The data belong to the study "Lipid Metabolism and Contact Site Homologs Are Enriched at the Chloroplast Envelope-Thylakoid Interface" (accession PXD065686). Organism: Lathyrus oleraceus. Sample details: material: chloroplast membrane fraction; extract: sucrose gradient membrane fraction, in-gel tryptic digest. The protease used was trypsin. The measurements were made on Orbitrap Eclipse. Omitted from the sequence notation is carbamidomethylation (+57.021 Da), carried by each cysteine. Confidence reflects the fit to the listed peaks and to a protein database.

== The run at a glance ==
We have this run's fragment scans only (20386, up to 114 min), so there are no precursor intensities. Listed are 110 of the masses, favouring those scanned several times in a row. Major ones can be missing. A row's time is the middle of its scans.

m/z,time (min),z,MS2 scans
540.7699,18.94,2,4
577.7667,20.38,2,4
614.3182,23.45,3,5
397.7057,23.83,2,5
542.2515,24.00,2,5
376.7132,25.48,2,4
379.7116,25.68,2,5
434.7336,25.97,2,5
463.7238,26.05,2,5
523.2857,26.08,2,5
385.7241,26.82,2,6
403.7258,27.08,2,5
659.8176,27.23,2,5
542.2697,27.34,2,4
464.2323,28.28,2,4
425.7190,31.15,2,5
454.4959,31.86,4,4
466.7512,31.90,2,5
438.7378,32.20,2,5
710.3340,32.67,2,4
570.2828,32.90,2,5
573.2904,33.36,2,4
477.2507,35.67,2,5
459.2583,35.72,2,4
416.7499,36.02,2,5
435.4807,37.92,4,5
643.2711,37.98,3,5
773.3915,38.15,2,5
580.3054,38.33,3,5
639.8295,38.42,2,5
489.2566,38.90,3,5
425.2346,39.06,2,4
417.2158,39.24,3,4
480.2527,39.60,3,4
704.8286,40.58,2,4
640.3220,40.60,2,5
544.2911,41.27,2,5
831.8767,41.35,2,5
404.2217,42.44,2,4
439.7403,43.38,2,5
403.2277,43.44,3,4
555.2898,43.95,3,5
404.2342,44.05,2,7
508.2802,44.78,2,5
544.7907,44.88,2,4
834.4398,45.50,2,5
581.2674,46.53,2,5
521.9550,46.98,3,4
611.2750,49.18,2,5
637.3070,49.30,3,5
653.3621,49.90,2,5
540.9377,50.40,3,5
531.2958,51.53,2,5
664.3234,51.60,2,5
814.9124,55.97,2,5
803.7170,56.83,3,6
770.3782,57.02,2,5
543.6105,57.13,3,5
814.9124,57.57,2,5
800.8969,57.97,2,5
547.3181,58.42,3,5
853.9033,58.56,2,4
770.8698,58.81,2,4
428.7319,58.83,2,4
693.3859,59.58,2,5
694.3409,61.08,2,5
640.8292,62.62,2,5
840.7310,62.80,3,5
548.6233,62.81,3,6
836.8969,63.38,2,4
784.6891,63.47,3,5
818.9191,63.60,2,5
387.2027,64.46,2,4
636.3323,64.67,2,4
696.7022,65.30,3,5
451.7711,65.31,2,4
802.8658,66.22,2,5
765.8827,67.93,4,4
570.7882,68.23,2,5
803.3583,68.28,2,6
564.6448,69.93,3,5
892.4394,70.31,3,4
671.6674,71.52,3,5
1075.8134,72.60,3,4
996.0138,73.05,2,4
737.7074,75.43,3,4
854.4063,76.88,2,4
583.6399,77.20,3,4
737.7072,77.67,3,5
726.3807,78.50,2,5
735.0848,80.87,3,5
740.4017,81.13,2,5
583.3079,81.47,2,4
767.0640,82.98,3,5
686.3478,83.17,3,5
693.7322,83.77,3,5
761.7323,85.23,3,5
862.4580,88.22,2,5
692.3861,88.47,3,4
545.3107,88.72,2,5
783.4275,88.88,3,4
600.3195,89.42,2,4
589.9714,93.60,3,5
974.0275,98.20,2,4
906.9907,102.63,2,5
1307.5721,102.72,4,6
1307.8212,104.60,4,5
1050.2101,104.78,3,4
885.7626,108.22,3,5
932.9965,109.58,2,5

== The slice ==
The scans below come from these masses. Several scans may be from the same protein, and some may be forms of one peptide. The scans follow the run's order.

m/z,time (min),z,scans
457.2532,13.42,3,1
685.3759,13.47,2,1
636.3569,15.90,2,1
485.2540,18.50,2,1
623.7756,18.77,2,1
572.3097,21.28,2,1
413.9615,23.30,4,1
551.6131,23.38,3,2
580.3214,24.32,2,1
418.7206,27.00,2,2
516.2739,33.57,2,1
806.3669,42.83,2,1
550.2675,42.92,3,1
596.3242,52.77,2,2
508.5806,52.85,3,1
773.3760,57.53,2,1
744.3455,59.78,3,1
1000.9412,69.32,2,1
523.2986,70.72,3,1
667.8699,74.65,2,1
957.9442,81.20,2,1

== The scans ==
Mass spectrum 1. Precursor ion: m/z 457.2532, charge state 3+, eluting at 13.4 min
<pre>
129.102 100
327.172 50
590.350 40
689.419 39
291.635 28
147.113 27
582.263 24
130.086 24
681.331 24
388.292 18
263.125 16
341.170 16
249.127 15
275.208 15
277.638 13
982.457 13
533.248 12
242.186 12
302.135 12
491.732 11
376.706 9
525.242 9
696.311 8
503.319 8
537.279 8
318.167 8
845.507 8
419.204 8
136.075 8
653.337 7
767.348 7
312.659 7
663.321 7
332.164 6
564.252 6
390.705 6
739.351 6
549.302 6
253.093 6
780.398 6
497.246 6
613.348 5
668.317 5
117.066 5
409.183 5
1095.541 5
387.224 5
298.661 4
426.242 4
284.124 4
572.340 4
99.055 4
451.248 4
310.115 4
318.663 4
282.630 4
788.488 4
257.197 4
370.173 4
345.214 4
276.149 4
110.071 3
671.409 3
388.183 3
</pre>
Leading candidate: GSKDHGVVSDLKK (confidence 0.99)
Protein: ATP-dependent Clp protease proteolytic subunit (KIW84_042322, A0A9D4XE19)
Fragment matches: y1 (147.11), y2 (275.21), y3 (388.29), y4 (503.32), y5 (590.35), y6 (689.42), y6(2+) (345.21), y7 (788.49), y8 (845.51), y10(2+) (549.30), y11(2+) (613.35), b4 (388.18), b5 (525.24), b5(2+) (263.13), b6 (582.26), b6(2+) (291.64), b7 (681.33), b7(2+) (341.17), b8 (780.40), b8(2+) (390.71), b10 (982.46), b10(2+) (491.73), b11 (1095.54), y1-18 (129.10), y1-17 (130.09), y2-18 (257.20), y5-18 (572.34), y6-18 (671.41), b4-18 (370.17), b6-18 (564.25), b6-18(2+) (282.63), b7-18 (663.32), b7-18(2+) (332.16), a2 (117.07), a5 (497.25), a7 (653.34), prec-18(3+) (451.25), int LK (242.19), int DH (253.09), int VSD-18 (284.12), int VSD (302.14), int DHG (310.12), int DHGV (409.18), H immonium (110.07)
Probably mixed in: RFDNYAK/2 at m/z 457.23, with b3 (419.20), b4 (533.25), b5 (696.31), b6 (767.35)

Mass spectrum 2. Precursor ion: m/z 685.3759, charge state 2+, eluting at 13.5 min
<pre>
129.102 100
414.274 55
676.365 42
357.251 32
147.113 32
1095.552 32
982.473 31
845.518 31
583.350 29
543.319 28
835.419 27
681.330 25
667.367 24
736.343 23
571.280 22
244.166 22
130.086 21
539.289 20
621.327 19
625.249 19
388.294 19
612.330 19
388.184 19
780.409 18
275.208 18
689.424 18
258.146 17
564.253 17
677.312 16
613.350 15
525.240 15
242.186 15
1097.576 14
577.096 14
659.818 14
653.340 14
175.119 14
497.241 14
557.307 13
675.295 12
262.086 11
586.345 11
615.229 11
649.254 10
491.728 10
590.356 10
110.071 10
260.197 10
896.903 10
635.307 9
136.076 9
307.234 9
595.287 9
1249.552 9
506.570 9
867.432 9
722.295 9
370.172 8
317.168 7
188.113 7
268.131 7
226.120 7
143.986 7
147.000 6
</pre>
The same neutral mass as scan 1, in a different charge state and at about the same time. Recurring here: that scan's b11, y1, y2, y3, y5, y6, y8 and y11(2+).
Leading candidate: GSKDHGVVSDLKK (confidence 0.99)
Protein: ATP-dependent Clp protease proteolytic subunit (KIW84_042322, A0A9D4XE19)
Fragment matches: y1 (147.11), y2 (275.21), y3 (388.29), y5 (590.36), y6 (689.42), y8 (845.52), y10 (1097.58), y11(2+) (613.35), b4 (388.18), b5 (525.24), b7 (681.33), b8 (780.41), b9 (867.43), b10 (982.47), b10(2+) (491.73), b11 (1095.55), b12(2+) (612.33), y1-18 (129.10), y1-17 (130.09), b4-18 (370.17), b6-18 (564.25), a7 (653.34), prec-18(2+) (676.37), H immonium (110.07)

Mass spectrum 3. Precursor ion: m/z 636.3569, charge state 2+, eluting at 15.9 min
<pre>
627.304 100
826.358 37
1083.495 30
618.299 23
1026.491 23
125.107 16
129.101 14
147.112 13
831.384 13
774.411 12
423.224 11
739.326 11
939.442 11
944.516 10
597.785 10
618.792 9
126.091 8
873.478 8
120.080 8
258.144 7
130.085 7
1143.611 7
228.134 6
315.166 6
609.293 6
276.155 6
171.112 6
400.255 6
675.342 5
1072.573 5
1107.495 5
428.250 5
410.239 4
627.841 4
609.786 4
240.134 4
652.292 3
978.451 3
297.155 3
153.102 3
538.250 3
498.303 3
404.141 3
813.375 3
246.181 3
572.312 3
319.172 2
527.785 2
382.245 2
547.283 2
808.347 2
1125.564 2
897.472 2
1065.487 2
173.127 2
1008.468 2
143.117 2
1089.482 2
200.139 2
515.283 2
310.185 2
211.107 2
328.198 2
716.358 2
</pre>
Leading candidate: KAQAVVQVESGR (confidence 0.90)
Protein: Nucleoid-associated protein (KIW84_040272, A0A9D4X9R7)
Fragment matches: y3 (319.17), y5 (547.28), y6 (675.34), y7 (774.41), y8 (873.48), y9 (944.52), y10 (1072.57), y11 (1143.61), y11(2+) (572.31), b2 (200.14), b3 (328.20), b5 (498.30), y10-18(2+) (527.79), b3-18 (310.19), prec-17(2+) (627.84)

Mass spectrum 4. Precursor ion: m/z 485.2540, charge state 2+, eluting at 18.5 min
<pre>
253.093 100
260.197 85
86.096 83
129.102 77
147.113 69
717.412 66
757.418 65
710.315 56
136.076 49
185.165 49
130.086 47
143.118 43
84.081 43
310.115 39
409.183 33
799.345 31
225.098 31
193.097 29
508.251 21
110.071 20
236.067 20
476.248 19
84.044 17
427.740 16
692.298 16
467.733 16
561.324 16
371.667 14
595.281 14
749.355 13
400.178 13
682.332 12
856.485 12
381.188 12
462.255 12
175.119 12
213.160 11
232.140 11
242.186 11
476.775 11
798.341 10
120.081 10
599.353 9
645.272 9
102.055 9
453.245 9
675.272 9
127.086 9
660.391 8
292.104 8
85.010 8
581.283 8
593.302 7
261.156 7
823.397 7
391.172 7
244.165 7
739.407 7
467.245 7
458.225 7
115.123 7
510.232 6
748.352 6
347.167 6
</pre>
Leading candidate: DHGVVSDLK (confidence 0.99)
Protein: ATP-dependent Clp protease proteolytic subunit (KIW84_042322, A0A9D4XE19)
Fragment matches: y1 (147.11), y2 (260.20), y4 (462.26), y5 (561.32), y6 (660.39), y7 (717.41), y8(2+) (427.74), b2 (253.09), b3 (310.12), b4 (409.18), b5 (508.25), b6 (595.28), b7 (710.32), b8 (823.40), y1-18 (129.10), y1-17 (130.09), y2-18 (242.19), b3-18 (292.10), b4-18 (391.17), b7-18 (692.30), a2 (225.10), a4 (381.19), prec-18(2+) (476.25), K-17 immonium (84.08), L/I immonium (86.10), H immonium (110.07)

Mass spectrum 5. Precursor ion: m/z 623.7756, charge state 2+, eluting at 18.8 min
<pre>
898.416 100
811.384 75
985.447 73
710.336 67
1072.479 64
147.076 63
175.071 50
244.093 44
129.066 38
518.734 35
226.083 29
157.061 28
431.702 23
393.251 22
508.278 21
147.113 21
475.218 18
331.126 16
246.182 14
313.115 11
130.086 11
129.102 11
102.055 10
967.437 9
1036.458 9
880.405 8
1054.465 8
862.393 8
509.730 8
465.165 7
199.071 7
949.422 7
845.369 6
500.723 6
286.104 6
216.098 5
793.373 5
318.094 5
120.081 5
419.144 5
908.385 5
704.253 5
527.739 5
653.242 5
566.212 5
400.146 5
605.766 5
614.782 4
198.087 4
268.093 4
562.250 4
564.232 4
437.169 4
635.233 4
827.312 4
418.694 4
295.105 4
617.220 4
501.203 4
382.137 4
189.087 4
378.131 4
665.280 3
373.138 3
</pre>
Leading candidate: SSSSSTSDDFVK (confidence 0.99)
Protein: Inactive ATP-dependent zinc metalloprotease FTSHI 1 (KIW84_070709, A0A9D4VH19)
Fragment matches: y1 (147.11), y2 (246.18), y3 (393.25), y4 (508.28), y6 (710.34), y7 (811.38), y8 (898.42), y9 (985.45), y10 (1072.48), b2 (175.07), y1-18 (129.10), y1-17 (130.09), y7-18 (793.37), y8-18 (880.41), y9-18 (967.44), y10-18 (1054.47), y10-18(2+) (527.74), b2-18 (157.06), b3-18 (244.09), b4-18 (331.13), a2 (147.08), int ST (189.09), int SDD (318.09), int DDF (378.13), int TSDD (419.14), int SDDF (465.17), F immonium (120.08)

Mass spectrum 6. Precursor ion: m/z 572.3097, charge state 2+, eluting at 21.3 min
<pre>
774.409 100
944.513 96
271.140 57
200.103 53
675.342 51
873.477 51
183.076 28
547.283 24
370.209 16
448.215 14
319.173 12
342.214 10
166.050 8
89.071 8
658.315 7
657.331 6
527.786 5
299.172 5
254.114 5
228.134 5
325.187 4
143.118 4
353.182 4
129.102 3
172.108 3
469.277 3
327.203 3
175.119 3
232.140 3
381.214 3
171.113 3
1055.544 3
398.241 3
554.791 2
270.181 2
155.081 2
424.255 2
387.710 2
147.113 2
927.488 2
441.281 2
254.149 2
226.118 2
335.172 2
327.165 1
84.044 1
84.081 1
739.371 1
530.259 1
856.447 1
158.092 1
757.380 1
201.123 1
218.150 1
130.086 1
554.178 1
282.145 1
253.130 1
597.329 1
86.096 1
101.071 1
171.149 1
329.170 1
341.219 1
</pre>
Compared with scan 3, the neutral mass is about 128.09 Da lighter. Shared peaks include that scan's y3, y5, y6, y7, y8 and y9. Shifted by that mass: scan 3's b3 to 200.10 (b2 here), b5 to 370.21 (b4 here).
Leading candidate: AQAVVQVESGR (confidence 0.99)
Protein: Nucleoid-associated protein (KIW84_040272, A0A9D4X9R7)
Fragment matches: y1 (175.12), y2 (232.14), y3 (319.17), y4 (448.22), y5 (547.28), y6 (675.34), y7 (774.41), y7(2+) (387.71), y8 (873.48), y9 (944.51), b2 (200.10), b3 (271.14), b4 (370.21), b5 (469.28), b6 (597.33), y1-17 (158.09), y5-17 (530.26), y6-18 (657.33), y6-17 (658.32), y6-18(2+) (329.17), y7-17 (757.38), y8-17 (856.45), y9-17 (927.49), y10-17 (1055.54), y10-18(2+) (527.79), b2-17 (183.08), b3-18 (253.13), b3-17 (254.11), b4-17 (353.18), a2 (172.11), a4 (342.21), a5 (441.28), int AV-28 (143.12), int AV (171.11), int VQ (228.13), int AVV (270.18), int QAV (299.17), int VVQ (327.20), int QAVV (398.24), E-18 immonium (84.04), Q immonium (101.07)

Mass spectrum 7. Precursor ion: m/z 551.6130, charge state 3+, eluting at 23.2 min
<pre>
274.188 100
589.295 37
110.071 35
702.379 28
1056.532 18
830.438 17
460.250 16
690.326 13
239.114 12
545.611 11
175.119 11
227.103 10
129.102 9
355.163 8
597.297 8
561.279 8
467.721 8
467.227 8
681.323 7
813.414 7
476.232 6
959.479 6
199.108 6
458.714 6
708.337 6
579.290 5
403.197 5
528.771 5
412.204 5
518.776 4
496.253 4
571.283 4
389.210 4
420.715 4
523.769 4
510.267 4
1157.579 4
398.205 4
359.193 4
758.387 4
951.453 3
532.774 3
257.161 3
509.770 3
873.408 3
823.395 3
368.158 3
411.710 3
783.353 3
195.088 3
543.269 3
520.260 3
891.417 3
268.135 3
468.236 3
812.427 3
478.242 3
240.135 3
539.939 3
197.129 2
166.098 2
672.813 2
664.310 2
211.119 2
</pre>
Leading candidate: HTEKTPEQIEADVR (confidence 0.99)
Protein: ATP-dependent Clp protease proteolytic subunit (KIW84_042322, A0A9D4XE19)
Fragment matches: y1 (175.12), y2 (274.19), y4 (460.25), y5 (589.30), y6 (702.38), y7 (830.44), y8 (959.48), y9 (1056.53), y9(2+) (528.77), y10 (1157.58), y10(2+) (579.29), y13(2+) (758.39), b2 (239.11), b3 (368.16), b4 (496.25), b5 (597.30), b7 (823.40), b7(2+) (412.20), b8 (951.45), b8(2+) (476.23), b9(2+) (532.77), b12(2+) (690.33), y2-17 (257.16), y5-18 (571.28), y7-18 (812.43), y7-17 (813.41), y9-17(2+) (520.26), b4-18 (478.24), b7-18(2+) (403.20), b8-18(2+) (467.23), b8-17(2+) (467.72), b9-18(2+) (523.77), b12-18(2+) (681.32), a2 (211.12), prec-18(3+) (545.61), int TP (199.11), int PE (227.10), int PEQ (355.16), int TEK (359.19), H immonium (110.07)

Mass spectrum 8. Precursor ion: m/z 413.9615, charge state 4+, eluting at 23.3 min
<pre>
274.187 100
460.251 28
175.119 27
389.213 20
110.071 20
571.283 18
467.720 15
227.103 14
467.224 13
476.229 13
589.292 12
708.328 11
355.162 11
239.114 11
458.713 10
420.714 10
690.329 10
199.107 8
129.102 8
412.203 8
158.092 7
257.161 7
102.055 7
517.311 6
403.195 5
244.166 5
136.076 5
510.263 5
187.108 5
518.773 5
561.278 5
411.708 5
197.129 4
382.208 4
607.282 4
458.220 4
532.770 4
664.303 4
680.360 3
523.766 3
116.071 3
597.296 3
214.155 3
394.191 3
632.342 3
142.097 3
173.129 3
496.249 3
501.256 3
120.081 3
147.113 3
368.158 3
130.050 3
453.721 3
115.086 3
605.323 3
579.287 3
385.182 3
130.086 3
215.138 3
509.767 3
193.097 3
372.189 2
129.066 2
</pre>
Same neutral mass as scan 7, at another charge and at about the same time. Recurring here: scan 7's b8(2+), b9(2+), b12(2+), y1, y2, y4, y5 and y10(2+).
Leading candidate: HTEKTPEQIEADVR (confidence 0.99)
Protein: ATP-dependent Clp protease proteolytic subunit (KIW84_042322, A0A9D4XE19)
Fragment matches: y1 (175.12), y2 (274.19), y3 (389.21), y4 (460.25), y5 (589.29), y10(2+) (579.29), b2 (239.11), b3 (368.16), b4 (496.25), b5 (597.30), b7(2+) (412.20), b8(2+) (476.23), b9(2+) (532.77), b12(2+) (690.33), y1-17 (158.09), y2-17 (257.16), y3-17 (372.19), y5-18 (571.28), b7-18(2+) (403.20), b8-18(2+) (467.22), b8-17(2+) (467.72), b9-18(2+) (523.77), int TP (199.11), int PE (227.10), int PEQ (355.16), E immonium (102.06), H immonium (110.07)

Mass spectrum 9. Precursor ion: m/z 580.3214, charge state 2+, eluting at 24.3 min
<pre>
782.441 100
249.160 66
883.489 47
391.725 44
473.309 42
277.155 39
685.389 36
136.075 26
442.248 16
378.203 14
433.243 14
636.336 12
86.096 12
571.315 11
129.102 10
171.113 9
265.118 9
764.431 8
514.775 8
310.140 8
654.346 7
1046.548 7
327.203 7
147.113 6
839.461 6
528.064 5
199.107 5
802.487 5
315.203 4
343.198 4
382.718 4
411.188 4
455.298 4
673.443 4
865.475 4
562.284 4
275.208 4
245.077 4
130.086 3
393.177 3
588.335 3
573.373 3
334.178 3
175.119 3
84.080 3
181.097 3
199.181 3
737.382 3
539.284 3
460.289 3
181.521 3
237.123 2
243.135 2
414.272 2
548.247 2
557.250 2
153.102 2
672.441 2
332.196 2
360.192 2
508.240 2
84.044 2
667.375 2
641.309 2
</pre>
Leading candidate: IYTPPDPTKK (confidence 0.99)
Protein: 30S ribosomal protein S31, chloroplastic (KIW84_076719, A0A9D4VYL0)
Fragment matches: y1 (147.11), y2 (275.21), y4 (473.31), y5 (588.34), y6 (685.39), y6(2+) (343.20), y7 (782.44), y7(2+) (391.73), y8 (883.49), y8(2+) (442.25), y9 (1046.55), b2 (277.16), b3 (378.20), y1-18 (129.10), y1-17 (130.09), y4-18 (455.30), y6-18 (667.38), y7-18 (764.43), y7-18(2+) (382.72), y8-18 (865.48), y8-18(2+) (433.24), y9-18(2+) (514.78), b3-18 (360.19), a2 (249.16), prec-18(2+) (571.32), int TP-28 (171.11), int TP-18 (181.10), int TP (199.11), int YT-28 (237.12), int YT (265.12), int PPD (310.14), int PTK (327.20), int TPPD (411.19), int PPDPT (508.24), int PDPTK (539.28), int PPDPTK (636.34), K-17 immonium (84.08), L/I immonium (86.10), Y immonium (136.08)

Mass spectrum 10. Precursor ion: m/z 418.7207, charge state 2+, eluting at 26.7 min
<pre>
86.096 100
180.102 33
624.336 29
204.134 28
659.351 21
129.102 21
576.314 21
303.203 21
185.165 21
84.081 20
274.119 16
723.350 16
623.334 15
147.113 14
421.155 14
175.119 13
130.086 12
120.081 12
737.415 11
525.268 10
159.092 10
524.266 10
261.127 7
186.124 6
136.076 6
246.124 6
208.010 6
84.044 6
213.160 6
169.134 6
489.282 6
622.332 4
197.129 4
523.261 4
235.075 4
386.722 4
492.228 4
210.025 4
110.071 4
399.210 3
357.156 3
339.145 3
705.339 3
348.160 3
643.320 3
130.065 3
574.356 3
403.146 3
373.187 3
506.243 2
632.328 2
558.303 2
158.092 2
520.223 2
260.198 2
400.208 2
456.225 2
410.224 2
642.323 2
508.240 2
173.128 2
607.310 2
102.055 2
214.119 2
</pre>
Leading candidate: IM[Oxidation]SWVGK (confidence 0.99)
Protein: Inactive ATP-dependent zinc metalloprotease FTSHI 1 (KIW84_070709, A0A9D4VH19)
Fragment matches: y1 (147.11), y2 (204.13), y3 (303.20), y4 (489.28), y5 (576.31), y6 (723.35), b2 (261.13), b3 (348.16), y1-18 (129.10), y1-17 (130.09), y2-18 (186.12), y5-18 (558.30), y6-64 (659.35), y6-18 (705.34), b2-64 (197.13), prec-64(2+) (386.72), int SWV (373.19), int M[Oxidation]SW-18 (403.15), int M[Oxidation]SW (421.16), int M[Oxidation]SWV (520.22), K-17 immonium (84.08), L/I immonium (86.10), W immonium (159.09)

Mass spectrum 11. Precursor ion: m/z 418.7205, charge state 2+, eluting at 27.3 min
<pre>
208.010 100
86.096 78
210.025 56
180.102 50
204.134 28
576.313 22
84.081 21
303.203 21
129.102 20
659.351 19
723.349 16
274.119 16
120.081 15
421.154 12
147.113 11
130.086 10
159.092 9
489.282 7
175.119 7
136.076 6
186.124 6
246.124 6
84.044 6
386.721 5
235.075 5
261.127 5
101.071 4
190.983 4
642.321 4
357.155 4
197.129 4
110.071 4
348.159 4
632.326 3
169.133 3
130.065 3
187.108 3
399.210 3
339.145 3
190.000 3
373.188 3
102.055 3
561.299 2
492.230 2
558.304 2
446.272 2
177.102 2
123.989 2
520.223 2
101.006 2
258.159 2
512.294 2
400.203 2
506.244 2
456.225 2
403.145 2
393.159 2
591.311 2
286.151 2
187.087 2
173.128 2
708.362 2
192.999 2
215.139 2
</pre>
Same precursor as scan 10. Recurring here: scan 10's b2, b3, y1, y2, y3, y4, y5 and y6.
Leading candidate: IM[Oxidation]SWVGK (confidence 0.99)
Protein: Inactive ATP-dependent zinc metalloprotease FTSHI 1 (KIW84_070709, A0A9D4VH19)
Fragment matches: y1 (147.11), y2 (204.13), y3 (303.20), y4 (489.28), y5 (576.31), y6 (723.35), b2 (261.13), b3 (348.16), y1-18 (129.10), y1-17 (130.09), y2-18 (186.12), y2-17 (187.11), y5-18 (558.30), y6-64 (659.35), b2-64 (197.13), prec-64(2+) (386.72), int SWV (373.19), int M[Oxidation]SW-18 (403.15), int M[Oxidation]SW (421.15), int M[Oxidation]SWV (520.22), K-17 immonium (84.08), L/I immonium (86.10), W immonium (159.09)

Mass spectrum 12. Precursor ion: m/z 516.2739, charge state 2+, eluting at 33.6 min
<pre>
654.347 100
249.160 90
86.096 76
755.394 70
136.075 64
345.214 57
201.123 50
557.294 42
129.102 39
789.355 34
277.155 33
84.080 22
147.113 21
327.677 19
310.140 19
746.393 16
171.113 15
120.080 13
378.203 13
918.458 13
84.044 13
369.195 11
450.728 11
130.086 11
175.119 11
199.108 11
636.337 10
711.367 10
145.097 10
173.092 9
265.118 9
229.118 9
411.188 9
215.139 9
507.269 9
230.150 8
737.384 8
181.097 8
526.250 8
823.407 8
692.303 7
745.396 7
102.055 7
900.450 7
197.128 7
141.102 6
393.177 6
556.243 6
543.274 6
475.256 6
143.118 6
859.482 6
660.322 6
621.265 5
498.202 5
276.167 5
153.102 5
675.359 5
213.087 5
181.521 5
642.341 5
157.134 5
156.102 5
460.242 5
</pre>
Compared with scan 9, this peptide measures about 128.10 Da lighter. Shared peaks include that scan's b2, b3 and y1. Moved by the same mass, divided by the ion's charge: scan 9's y4 to 345.21 (y3 here), y5 to 460.24 (y4 here), y6 to 557.29 (y5 here), y7 to 654.35 (y6 here), y7(2+) to 327.68 (y6(2+) here).
Leading candidate: IYTPPDPTK (confidence 0.99)
Protein: 30S ribosomal protein S31, chloroplastic (KIW84_076719, A0A9D4VYL0)
Fragment matches: y1 (147.11), y3 (345.21), y4 (460.24), y5 (557.29), y6 (654.35), y6(2+) (327.68), y7 (755.39), y8 (918.46), b2 (277.16), b3 (378.20), b4 (475.26), y1-18 (129.10), y1-17 (130.09), y2-18 (230.15), y6-18 (636.34), y7-18 (737.38), y7-18(2+) (369.20), y8-18 (900.45), y8-18(2+) (450.73), a2 (249.16), prec-18(2+) (507.27), int TP-28 (171.11), int TP-18 (181.10), int TP (199.11), int PD (213.09), int YT (265.12), int PPD (310.14), int TPPD (411.19), K-17 immonium (84.08), L/I immonium (86.10), Y immonium (136.08)

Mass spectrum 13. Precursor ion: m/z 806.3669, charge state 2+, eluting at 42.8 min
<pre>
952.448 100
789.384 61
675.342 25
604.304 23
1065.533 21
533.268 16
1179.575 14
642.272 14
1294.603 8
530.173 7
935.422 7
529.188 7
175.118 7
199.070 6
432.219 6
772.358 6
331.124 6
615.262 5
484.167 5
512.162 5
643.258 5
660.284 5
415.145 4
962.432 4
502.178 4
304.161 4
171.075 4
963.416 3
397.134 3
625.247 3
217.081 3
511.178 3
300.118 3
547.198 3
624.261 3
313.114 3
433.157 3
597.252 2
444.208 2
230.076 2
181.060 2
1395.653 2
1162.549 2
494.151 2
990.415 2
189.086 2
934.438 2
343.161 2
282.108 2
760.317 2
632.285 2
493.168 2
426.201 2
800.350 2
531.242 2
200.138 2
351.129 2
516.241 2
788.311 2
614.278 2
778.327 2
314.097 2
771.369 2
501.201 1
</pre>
Leading candidate: ESTDNLYNAATQER (confidence 0.99)
Protein: Inactive ATP-dependent zinc metalloprotease FTSHI 1 (KIW84_070709, A0A9D4VH19)
Fragment matches: y1 (175.12), y2 (304.16), y3 (432.22), y4 (533.27), y5 (604.30), y6 (675.34), y7 (789.38), y8 (952.45), y9 (1065.53), y10 (1179.58), y11 (1294.60), y12 (1395.65), b2 (217.08), b4 (433.16), b5 (547.20), b6 (660.28), y4-17 (516.24), y7-18 (771.37), y7-17 (772.36), y8-18 (934.44), y8-17 (935.42), y10-17 (1162.55), b2-18 (199.07), b3-18 (300.12), b4-18 (415.15), b5-18 (529.19), b5-17 (530.17), b6-18 (642.27), b6-17 (643.26), b9-18 (990.42), a2 (189.09), a6 (632.29), int DN (230.08), int TDN-18 (313.11), int TDN (331.12), int DNL (343.16), int TDNL (444.21)

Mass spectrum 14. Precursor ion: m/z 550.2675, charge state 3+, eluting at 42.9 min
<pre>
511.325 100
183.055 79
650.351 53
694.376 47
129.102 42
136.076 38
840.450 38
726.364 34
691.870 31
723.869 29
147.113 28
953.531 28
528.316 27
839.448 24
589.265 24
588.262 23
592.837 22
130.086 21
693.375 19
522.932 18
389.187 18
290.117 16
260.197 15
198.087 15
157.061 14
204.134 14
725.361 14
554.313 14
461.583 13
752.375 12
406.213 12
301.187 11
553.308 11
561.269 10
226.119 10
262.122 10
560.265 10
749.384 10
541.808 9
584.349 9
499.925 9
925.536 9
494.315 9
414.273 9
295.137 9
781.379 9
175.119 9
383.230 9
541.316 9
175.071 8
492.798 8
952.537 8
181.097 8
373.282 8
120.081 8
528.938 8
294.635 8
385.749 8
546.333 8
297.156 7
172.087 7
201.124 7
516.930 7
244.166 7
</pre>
Leading candidate: SDM[Oxidation]DEAVDRLTVGPK (confidence 0.99)
Protein: Inactive ATP-dependent zinc metalloprotease FTSHI 1 (KIW84_070709, A0A9D4VH19)
Fragment matches: y1 (147.11), y2 (244.17), y3 (301.19), y7(2+) (385.75), y9(2+) (492.80), y10(2+) (528.32), y11(2+) (592.84), y12(2+) (650.35), y13(2+) (723.87), y14(2+) (781.38), y1-18 (129.10), y1-17 (130.09), y4-17 (383.23), y13-64(2+) (691.87), y14-64(2+) (749.38), a2 (175.07), prec-64(3+) (528.94)

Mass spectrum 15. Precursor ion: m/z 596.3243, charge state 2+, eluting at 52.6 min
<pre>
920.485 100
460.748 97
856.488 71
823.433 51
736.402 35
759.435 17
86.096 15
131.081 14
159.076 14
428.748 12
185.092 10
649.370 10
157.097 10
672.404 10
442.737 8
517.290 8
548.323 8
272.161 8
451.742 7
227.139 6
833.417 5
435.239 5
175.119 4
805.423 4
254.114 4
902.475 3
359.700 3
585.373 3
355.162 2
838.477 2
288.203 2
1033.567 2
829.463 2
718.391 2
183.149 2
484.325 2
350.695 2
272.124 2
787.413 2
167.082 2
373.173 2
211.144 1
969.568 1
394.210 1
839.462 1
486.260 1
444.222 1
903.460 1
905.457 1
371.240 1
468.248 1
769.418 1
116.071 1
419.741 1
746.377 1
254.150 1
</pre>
Leading candidate: SALPSSTIM[Oxidation]IR (confidence 0.99)
Protein: ATP-dependent Clp protease proteolytic subunit (KIW84_042322, A0A9D4XE19)
Fragment matches: y1 (175.12), y2 (288.20), y3 (435.24), y4 (548.32), y5 (649.37), y6 (736.40), y7 (823.43), y8 (920.49), y8(2+) (460.75), y9 (1033.57), y9(2+) (517.29), b2 (159.08), b3 (272.16), y3-64 (371.24), y4-64 (484.33), y5-64 (585.37), y6-64 (672.40), y6-18 (718.39), y6-18(2+) (359.70), y7-64 (759.44), y7-18 (805.42), y8-64 (856.49), y8-18 (902.48), y8-17 (903.46), y8-64(2+) (428.75), y8-18(2+) (451.74), y9-64 (969.57), b3-18 (254.15), a2 (131.08), int PS-28 (157.10), int PS-18 (167.08), int LP-28 (183.15), int PS (185.09), int LP (211.14), int PSS-18 (254.11), int PSS (272.12), int PSST (373.17), int PSSTI (486.26), L/I immonium (86.10)

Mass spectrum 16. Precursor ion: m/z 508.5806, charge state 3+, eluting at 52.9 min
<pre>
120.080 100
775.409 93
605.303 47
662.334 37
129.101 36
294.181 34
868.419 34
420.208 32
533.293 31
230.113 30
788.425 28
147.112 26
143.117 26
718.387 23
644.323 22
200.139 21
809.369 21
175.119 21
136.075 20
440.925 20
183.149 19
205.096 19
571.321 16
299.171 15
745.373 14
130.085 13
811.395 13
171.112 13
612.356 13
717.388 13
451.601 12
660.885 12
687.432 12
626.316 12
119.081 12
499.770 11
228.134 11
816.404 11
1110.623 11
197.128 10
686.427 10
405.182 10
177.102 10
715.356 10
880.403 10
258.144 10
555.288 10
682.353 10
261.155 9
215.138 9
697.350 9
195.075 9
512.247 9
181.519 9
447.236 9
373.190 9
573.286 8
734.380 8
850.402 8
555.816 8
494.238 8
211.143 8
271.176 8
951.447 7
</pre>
Leading candidate: TQITEAAM[Oxidation]ELGSEK (confidence 0.99)
Protein: Nucleoid-associated protein (KIW84_040272, A0A9D4X9R7)
Fragment matches: y1 (147.11), y4 (420.21), y5 (533.29), y6 (662.33), y7 (809.37), y8 (880.40), y9 (951.45), b2 (230.11), b5 (573.29), b6 (644.32), b7 (715.36), y1-18 (129.10), y1-17 (130.09), y2-18 (258.14), y7-64 (745.37), y8-64 (816.40), b6-18 (626.32), b7-18 (697.35)
Probably mixed in: AGIGISAWNK/2 at m/z 508.78, with y2 (261.16), b4 (299.17), y3 (447.24), y5 (605.30), y6 (718.39), y7 (775.41)

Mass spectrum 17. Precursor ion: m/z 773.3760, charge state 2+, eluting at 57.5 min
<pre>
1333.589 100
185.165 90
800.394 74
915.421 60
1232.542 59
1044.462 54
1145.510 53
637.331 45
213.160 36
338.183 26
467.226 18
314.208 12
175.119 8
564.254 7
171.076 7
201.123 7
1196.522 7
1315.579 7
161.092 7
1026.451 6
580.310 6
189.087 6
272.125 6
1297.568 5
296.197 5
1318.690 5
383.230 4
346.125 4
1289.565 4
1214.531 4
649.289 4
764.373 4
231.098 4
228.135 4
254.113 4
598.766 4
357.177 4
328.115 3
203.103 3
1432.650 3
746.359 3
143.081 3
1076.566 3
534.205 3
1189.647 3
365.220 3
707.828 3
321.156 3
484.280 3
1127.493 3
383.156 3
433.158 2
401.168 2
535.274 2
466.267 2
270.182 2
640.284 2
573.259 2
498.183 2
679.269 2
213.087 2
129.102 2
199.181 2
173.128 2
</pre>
Leading candidate: LVTSTEDYGIEYR (confidence 0.99)
Protein: Inactive ATP-dependent zinc metalloprotease FTSHI 1 (KIW84_070709, A0A9D4VH19)
Fragment matches: y1 (175.12), y2 (338.18), y3 (467.23), y4 (580.31), y5 (637.33), y6 (800.39), y7 (915.42), y8 (1044.46), y9 (1145.51), y9(2+) (573.26), y10 (1232.54), y11 (1333.59), y12 (1432.65), b2 (213.16), b3 (314.21), b7 (746.36), y2-17 (321.16), y8-18 (1026.45), y9-18 (1127.49), y9-18(2+) (564.25), y10-18 (1214.53), y11-18 (1315.58), y12-18(2+) (707.83), b3-18 (296.20), b4-18 (383.23), b5-18 (484.28), a2 (185.17), prec-18(2+) (764.37), int TS-28 (161.09), int TS-18 (171.08), int VT-28 (173.13), int TS (189.09), int VT (201.12), int TE-28 (203.10), int TE-18 (213.09), int TE (231.10), int TED-18 (328.12), int TED (346.13), int STED (433.16)

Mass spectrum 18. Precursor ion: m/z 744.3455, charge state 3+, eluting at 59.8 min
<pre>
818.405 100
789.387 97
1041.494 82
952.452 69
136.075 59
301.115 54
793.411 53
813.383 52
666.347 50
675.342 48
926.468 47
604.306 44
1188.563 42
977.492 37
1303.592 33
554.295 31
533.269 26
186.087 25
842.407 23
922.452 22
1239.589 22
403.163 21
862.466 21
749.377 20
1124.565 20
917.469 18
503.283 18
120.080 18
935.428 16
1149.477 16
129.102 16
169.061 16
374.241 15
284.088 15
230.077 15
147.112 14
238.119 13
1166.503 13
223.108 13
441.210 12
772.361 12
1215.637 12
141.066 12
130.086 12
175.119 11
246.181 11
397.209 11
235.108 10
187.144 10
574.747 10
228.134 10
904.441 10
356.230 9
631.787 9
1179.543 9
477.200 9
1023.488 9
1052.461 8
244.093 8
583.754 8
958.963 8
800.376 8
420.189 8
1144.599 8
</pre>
Against scan 13, the neutral mass is about 619.30 Da heavier. Recurring here: that scan's y1, y4, y5, y6, y7 and y8. Moved by the same mass: scan 13's b4 to 1052.46 (b9 here), b5 to 1166.50 (b10 here).
Leading candidate: QDTFKESTDNLYNAATQER (confidence 0.99)
Protein: Inactive ATP-dependent zinc metalloprotease FTSHI 1 (KIW84_070709, A0A9D4VH19)
Fragment matches: y1 (175.12), y4 (533.27), y5 (604.31), y6 (675.34), y7 (789.39), y8 (952.45), b2 (244.09), b9 (1052.46), b10 (1166.50), b10(2+) (583.75), y7-17 (772.36), y8-17 (935.43), b10-17 (1149.48), b10-18(2+) (574.75), b11-17(2+) (631.79), int YNAA (420.19), F immonium (120.08), Y immonium (136.08)
Probably mixed in: ANDFDLM[Oxidation]YEQVK/2 at m/z 744.84, with y1 (147.11), b2 (186.09), y2 (246.18), b3 (301.12), y3 (374.24), y4 (503.28), y5 (666.35), y6 (813.38), y7 (926.47), y8 (1041.49), y9 (1188.56), y10 (1303.59)

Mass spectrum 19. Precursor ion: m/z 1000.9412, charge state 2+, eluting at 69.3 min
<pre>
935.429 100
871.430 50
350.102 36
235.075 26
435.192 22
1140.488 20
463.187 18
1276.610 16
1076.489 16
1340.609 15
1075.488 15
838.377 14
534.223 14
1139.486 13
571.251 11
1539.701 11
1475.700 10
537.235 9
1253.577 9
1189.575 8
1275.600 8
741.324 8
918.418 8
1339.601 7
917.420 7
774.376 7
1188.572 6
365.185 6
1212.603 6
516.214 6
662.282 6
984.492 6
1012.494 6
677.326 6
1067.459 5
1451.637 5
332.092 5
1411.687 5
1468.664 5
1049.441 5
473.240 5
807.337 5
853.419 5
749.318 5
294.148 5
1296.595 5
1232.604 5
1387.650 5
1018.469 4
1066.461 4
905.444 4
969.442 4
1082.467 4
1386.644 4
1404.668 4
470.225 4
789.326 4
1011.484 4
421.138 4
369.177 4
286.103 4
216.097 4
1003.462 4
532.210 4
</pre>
Leading candidate: M[Dioxidation]SDIAQSLGMPPGFGDAM[Oxidation]K (confidence 0.25); MSDIAQSLGM[Dioxidation]PPGFGDAM[Oxidation]K (confidence 0.10); something else (confidence 0.65)
The peaks do not settle the modification site.
Protein: Nucleoid-associated protein (KIW84_040272, A0A9D4X9R7), if the peptide is right
Fragment matches (top candidate): y2 (294.15), y3 (365.19), y5 (537.24), y7 (741.32), y8 (838.38), b10 (1066.46), y4-17 (463.19), y7-64 (677.33), y8-64 (774.38), y9-64 (871.43), b5-18 (532.21), int PPGFGD (571.25), b10 M+1 (1067.46)

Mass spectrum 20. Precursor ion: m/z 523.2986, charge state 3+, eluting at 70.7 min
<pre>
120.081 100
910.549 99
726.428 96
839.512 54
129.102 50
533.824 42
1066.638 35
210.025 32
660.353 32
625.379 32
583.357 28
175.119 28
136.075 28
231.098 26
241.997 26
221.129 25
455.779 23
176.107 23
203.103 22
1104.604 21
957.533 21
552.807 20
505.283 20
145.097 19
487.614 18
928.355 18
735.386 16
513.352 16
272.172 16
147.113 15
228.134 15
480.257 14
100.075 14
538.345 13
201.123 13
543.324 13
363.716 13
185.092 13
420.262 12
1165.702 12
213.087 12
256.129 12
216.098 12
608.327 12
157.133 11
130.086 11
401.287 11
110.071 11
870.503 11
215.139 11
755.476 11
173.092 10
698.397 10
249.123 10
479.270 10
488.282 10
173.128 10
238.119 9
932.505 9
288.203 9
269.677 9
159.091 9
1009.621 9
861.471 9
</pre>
Leading candidate: ATTEVGVAITSHLLR (confidence 0.99)
Protein: Inactive ATP-dependent zinc metalloprotease FTSHI 1 (KIW84_070709, A0A9D4VH19)
Fragment matches: y1 (175.12), y2 (288.20), y3 (401.29), y4 (538.35), y4(2+) (269.68), y5 (625.38), y6 (726.43), y6(2+) (363.72), y7 (839.51), y7(2+) (420.26), y8 (910.55), y8(2+) (455.78), y9 (1009.62), y10 (1066.64), y10(2+) (533.82), y11 (1165.70), y11(2+) (583.36), y13(2+) (698.40), b2 (173.09), b3-18 (256.13), a2 (145.10), int TT-18 (185.09), int TT (203.10), int TE-18 (213.09), int IT (215.14), int GVA (228.13), int TE (231.10), H immonium (110.07)

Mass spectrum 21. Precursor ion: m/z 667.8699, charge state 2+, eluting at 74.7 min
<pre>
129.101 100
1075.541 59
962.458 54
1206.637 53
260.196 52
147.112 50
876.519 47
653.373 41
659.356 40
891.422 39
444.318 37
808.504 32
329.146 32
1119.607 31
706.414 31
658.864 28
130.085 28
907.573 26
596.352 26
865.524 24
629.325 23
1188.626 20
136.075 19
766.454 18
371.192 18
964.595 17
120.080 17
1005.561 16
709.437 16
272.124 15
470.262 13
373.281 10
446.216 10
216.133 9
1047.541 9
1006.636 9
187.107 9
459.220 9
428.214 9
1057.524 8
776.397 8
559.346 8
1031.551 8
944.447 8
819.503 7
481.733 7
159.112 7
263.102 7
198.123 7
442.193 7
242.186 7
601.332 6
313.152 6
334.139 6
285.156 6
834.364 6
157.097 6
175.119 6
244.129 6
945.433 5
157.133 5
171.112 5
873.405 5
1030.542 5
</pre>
Leading candidate: KSNEGIFDALLK (confidence 0.99)
Protein: Inactive ATP-dependent zinc metalloprotease FTSHI 1 (KIW84_070709, A0A9D4VH19)
Fragment matches: y1 (147.11), y2 (260.20), y3 (373.28), y4 (444.32), y5 (559.35), y6 (706.41), y7 (819.50), y8 (876.52), y9 (1005.56), y10 (1119.61), y11 (1206.64), b2 (216.13), b4 (459.22), b6 (629.33), b7 (776.40), b8 (891.42), b8(2+) (446.22), b9 (962.46), b9(2+) (481.73), b10 (1075.54), b11 (1188.63), y1-18 (129.10), y1-17 (130.09), y2-18 (242.19), b2-18 (198.12), b3-17 (313.15), b4-17 (442.19), b8-18 (873.41), b9-18 (944.45), b9-17 (945.43), b10-18 (1057.52), a6 (601.33), a10 (1047.54), prec-18(2+) (658.86), prec-17(2+) (659.36), int GI (171.11), int FD (263.10), int FDA (334.14), F immonium (120.08)

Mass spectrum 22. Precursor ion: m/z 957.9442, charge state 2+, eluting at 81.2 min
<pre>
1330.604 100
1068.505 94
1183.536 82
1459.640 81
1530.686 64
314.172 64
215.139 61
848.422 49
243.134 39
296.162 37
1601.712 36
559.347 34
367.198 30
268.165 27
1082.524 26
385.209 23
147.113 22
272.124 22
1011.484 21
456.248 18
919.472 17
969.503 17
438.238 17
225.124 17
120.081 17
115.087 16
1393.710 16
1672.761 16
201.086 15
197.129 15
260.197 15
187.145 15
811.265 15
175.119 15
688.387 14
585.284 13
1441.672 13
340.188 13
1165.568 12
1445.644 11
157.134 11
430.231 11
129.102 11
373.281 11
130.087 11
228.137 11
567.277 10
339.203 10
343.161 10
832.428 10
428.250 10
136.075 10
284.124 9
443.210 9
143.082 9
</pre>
Leading candidate: ELAAAEFDGYCEGELIK (confidence 0.99)
Protein: Nucleoid-associated protein (KIW84_040272, A0A9D4X9R7)
Fragment matches: y1 (147.11), y2 (260.20), y3 (373.28), y5 (559.35), y6 (688.39), y7 (848.42), y8 (1011.48), y9 (1068.51), y10 (1183.54), y11 (1330.60), y12 (1459.64), y13 (1530.69), y14 (1601.71), y15 (1672.76), b2 (243.13), b3 (314.17), b4 (385.21), b5 (456.25), b6 (585.28), y1-18 (129.10), y1-17 (130.09), b2-18 (225.12), b3-18 (296.16), b4-18 (367.20), b5-18 (438.24), b6-18 (567.28), a2 (215.14), a5 (428.25), int AA-28 (115.09), int AA (143.08), int AE (201.09), int AAE (272.12), int AAAE (343.16), F immonium (120.08), Y immonium (136.08)

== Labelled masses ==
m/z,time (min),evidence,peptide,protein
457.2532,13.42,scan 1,GSKDHGVVSDLKK,ATP-dependent Clp protease proteolytic subunit (A0A9D4XE19)
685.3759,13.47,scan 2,GSKDHGVVSDLKK,ATP-dependent Clp protease proteolytic subunit (A0A9D4XE19)
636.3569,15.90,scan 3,KAQAVVQVESGR,Nucleoid-associated protein (A0A9D4X9R7)
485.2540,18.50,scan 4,DHGVVSDLK,ATP-dependent Clp protease proteolytic subunit (A0A9D4XE19)
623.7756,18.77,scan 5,SSSSSTSDDFVK,Inactive ATP-dependent zinc metalloprotease FTSHI 1 (A0A9D4VH19)
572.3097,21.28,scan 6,AQAVVQVESGR,Nucleoid-associated protein (A0A9D4X9R7)
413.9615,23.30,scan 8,HTEKTPEQIEADVR,ATP-dependent Clp protease proteolytic subunit (A0A9D4XE19)
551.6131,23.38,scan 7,HTEKTPEQIEADVR,ATP-dependent Clp protease proteolytic subunit (A0A9D4XE19)
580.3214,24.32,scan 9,IYTPPDPTKK,"30S ribosomal protein S31, chloroplastic (A0A9D4VYL0)"
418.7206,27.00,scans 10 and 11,IM[Oxidation]SWVGK,Inactive ATP-dependent zinc metalloprotease FTSHI 1 (A0A9D4VH19)
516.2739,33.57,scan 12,IYTPPDPTK,"30S ribosomal protein S31, chloroplastic (A0A9D4VYL0)"
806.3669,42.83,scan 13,ESTDNLYNAATQER,Inactive ATP-dependent zinc metalloprotease FTSHI 1 (A0A9D4VH19)
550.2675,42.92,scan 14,SDM[Oxidation]DEAVDRLTVGPK,Inactive ATP-dependent zinc metalloprotease FTSHI 1 (A0A9D4VH19)
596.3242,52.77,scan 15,SALPSSTIM[Oxidation]IR,ATP-dependent Clp protease proteolytic subunit (A0A9D4XE19)
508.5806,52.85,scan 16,TQITEAAM[Oxidation]ELGSEK,Nucleoid-associated protein (A0A9D4X9R7)
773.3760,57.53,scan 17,LVTSTEDYGIEYR,Inactive ATP-dependent zinc metalloprotease FTSHI 1 (A0A9D4VH19)
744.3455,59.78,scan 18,QDTFKESTDNLYNAATQER,Inactive ATP-dependent zinc metalloprotease FTSHI 1 (A0A9D4VH19)
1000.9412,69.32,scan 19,M[Dioxidation]SDIAQSLGMPPGFGDAM[Oxidation]K (only a guess),"Nucleoid-associated protein (A0A9D4X9R7), if the peptide is right"
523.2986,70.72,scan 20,ATTEVGVAITSHLLR,Inactive ATP-dependent zinc metalloprotease FTSHI 1 (A0A9D4VH19)
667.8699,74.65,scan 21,KSNEGIFDALLK,Inactive ATP-dependent zinc metalloprotease FTSHI 1 (A0A9D4VH19)
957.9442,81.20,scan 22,ELAAAEFDGYCEGELIK,Nucleoid-associated protein (A0A9D4X9R7)

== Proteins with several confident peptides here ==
- Scans 1, 2, 4, 7, 8 and 15: 4 peptides of ATP-dependent Clp protease proteolytic subunit (KIW84_042322, A0A9D4XE19). These scans cover residues 205-215, 249-262 and 287-299 of its 303 residues.
- Scans 3, 6, 16 and 22: 4 peptides of Nucleoid-associated protein (KIW84_040272, A0A9D4X9R7). These scans cover residues 88-99, 103-119 and 131-144 of its 186 residues. Scan 19 may belong here too.
- Scans 5, 10, 11, 13, 14, 17, 18, 20 and 21: 8 peptides of Inactive ATP-dependent zinc metalloprotease FTSHI 1 (KIW84_070709, A0A9D4VH19). These scans cover residues 44-55, 87-98, 174-186, 234-240, 515-533, 645-659 and 674-688 of its 912 residues.
- Scans 9 and 12: 2 peptides of 30S ribosomal protein S31, chloroplastic (KIW84_076719, A0A9D4VYL0). These scans cover residues 127-136 of its 151 residues.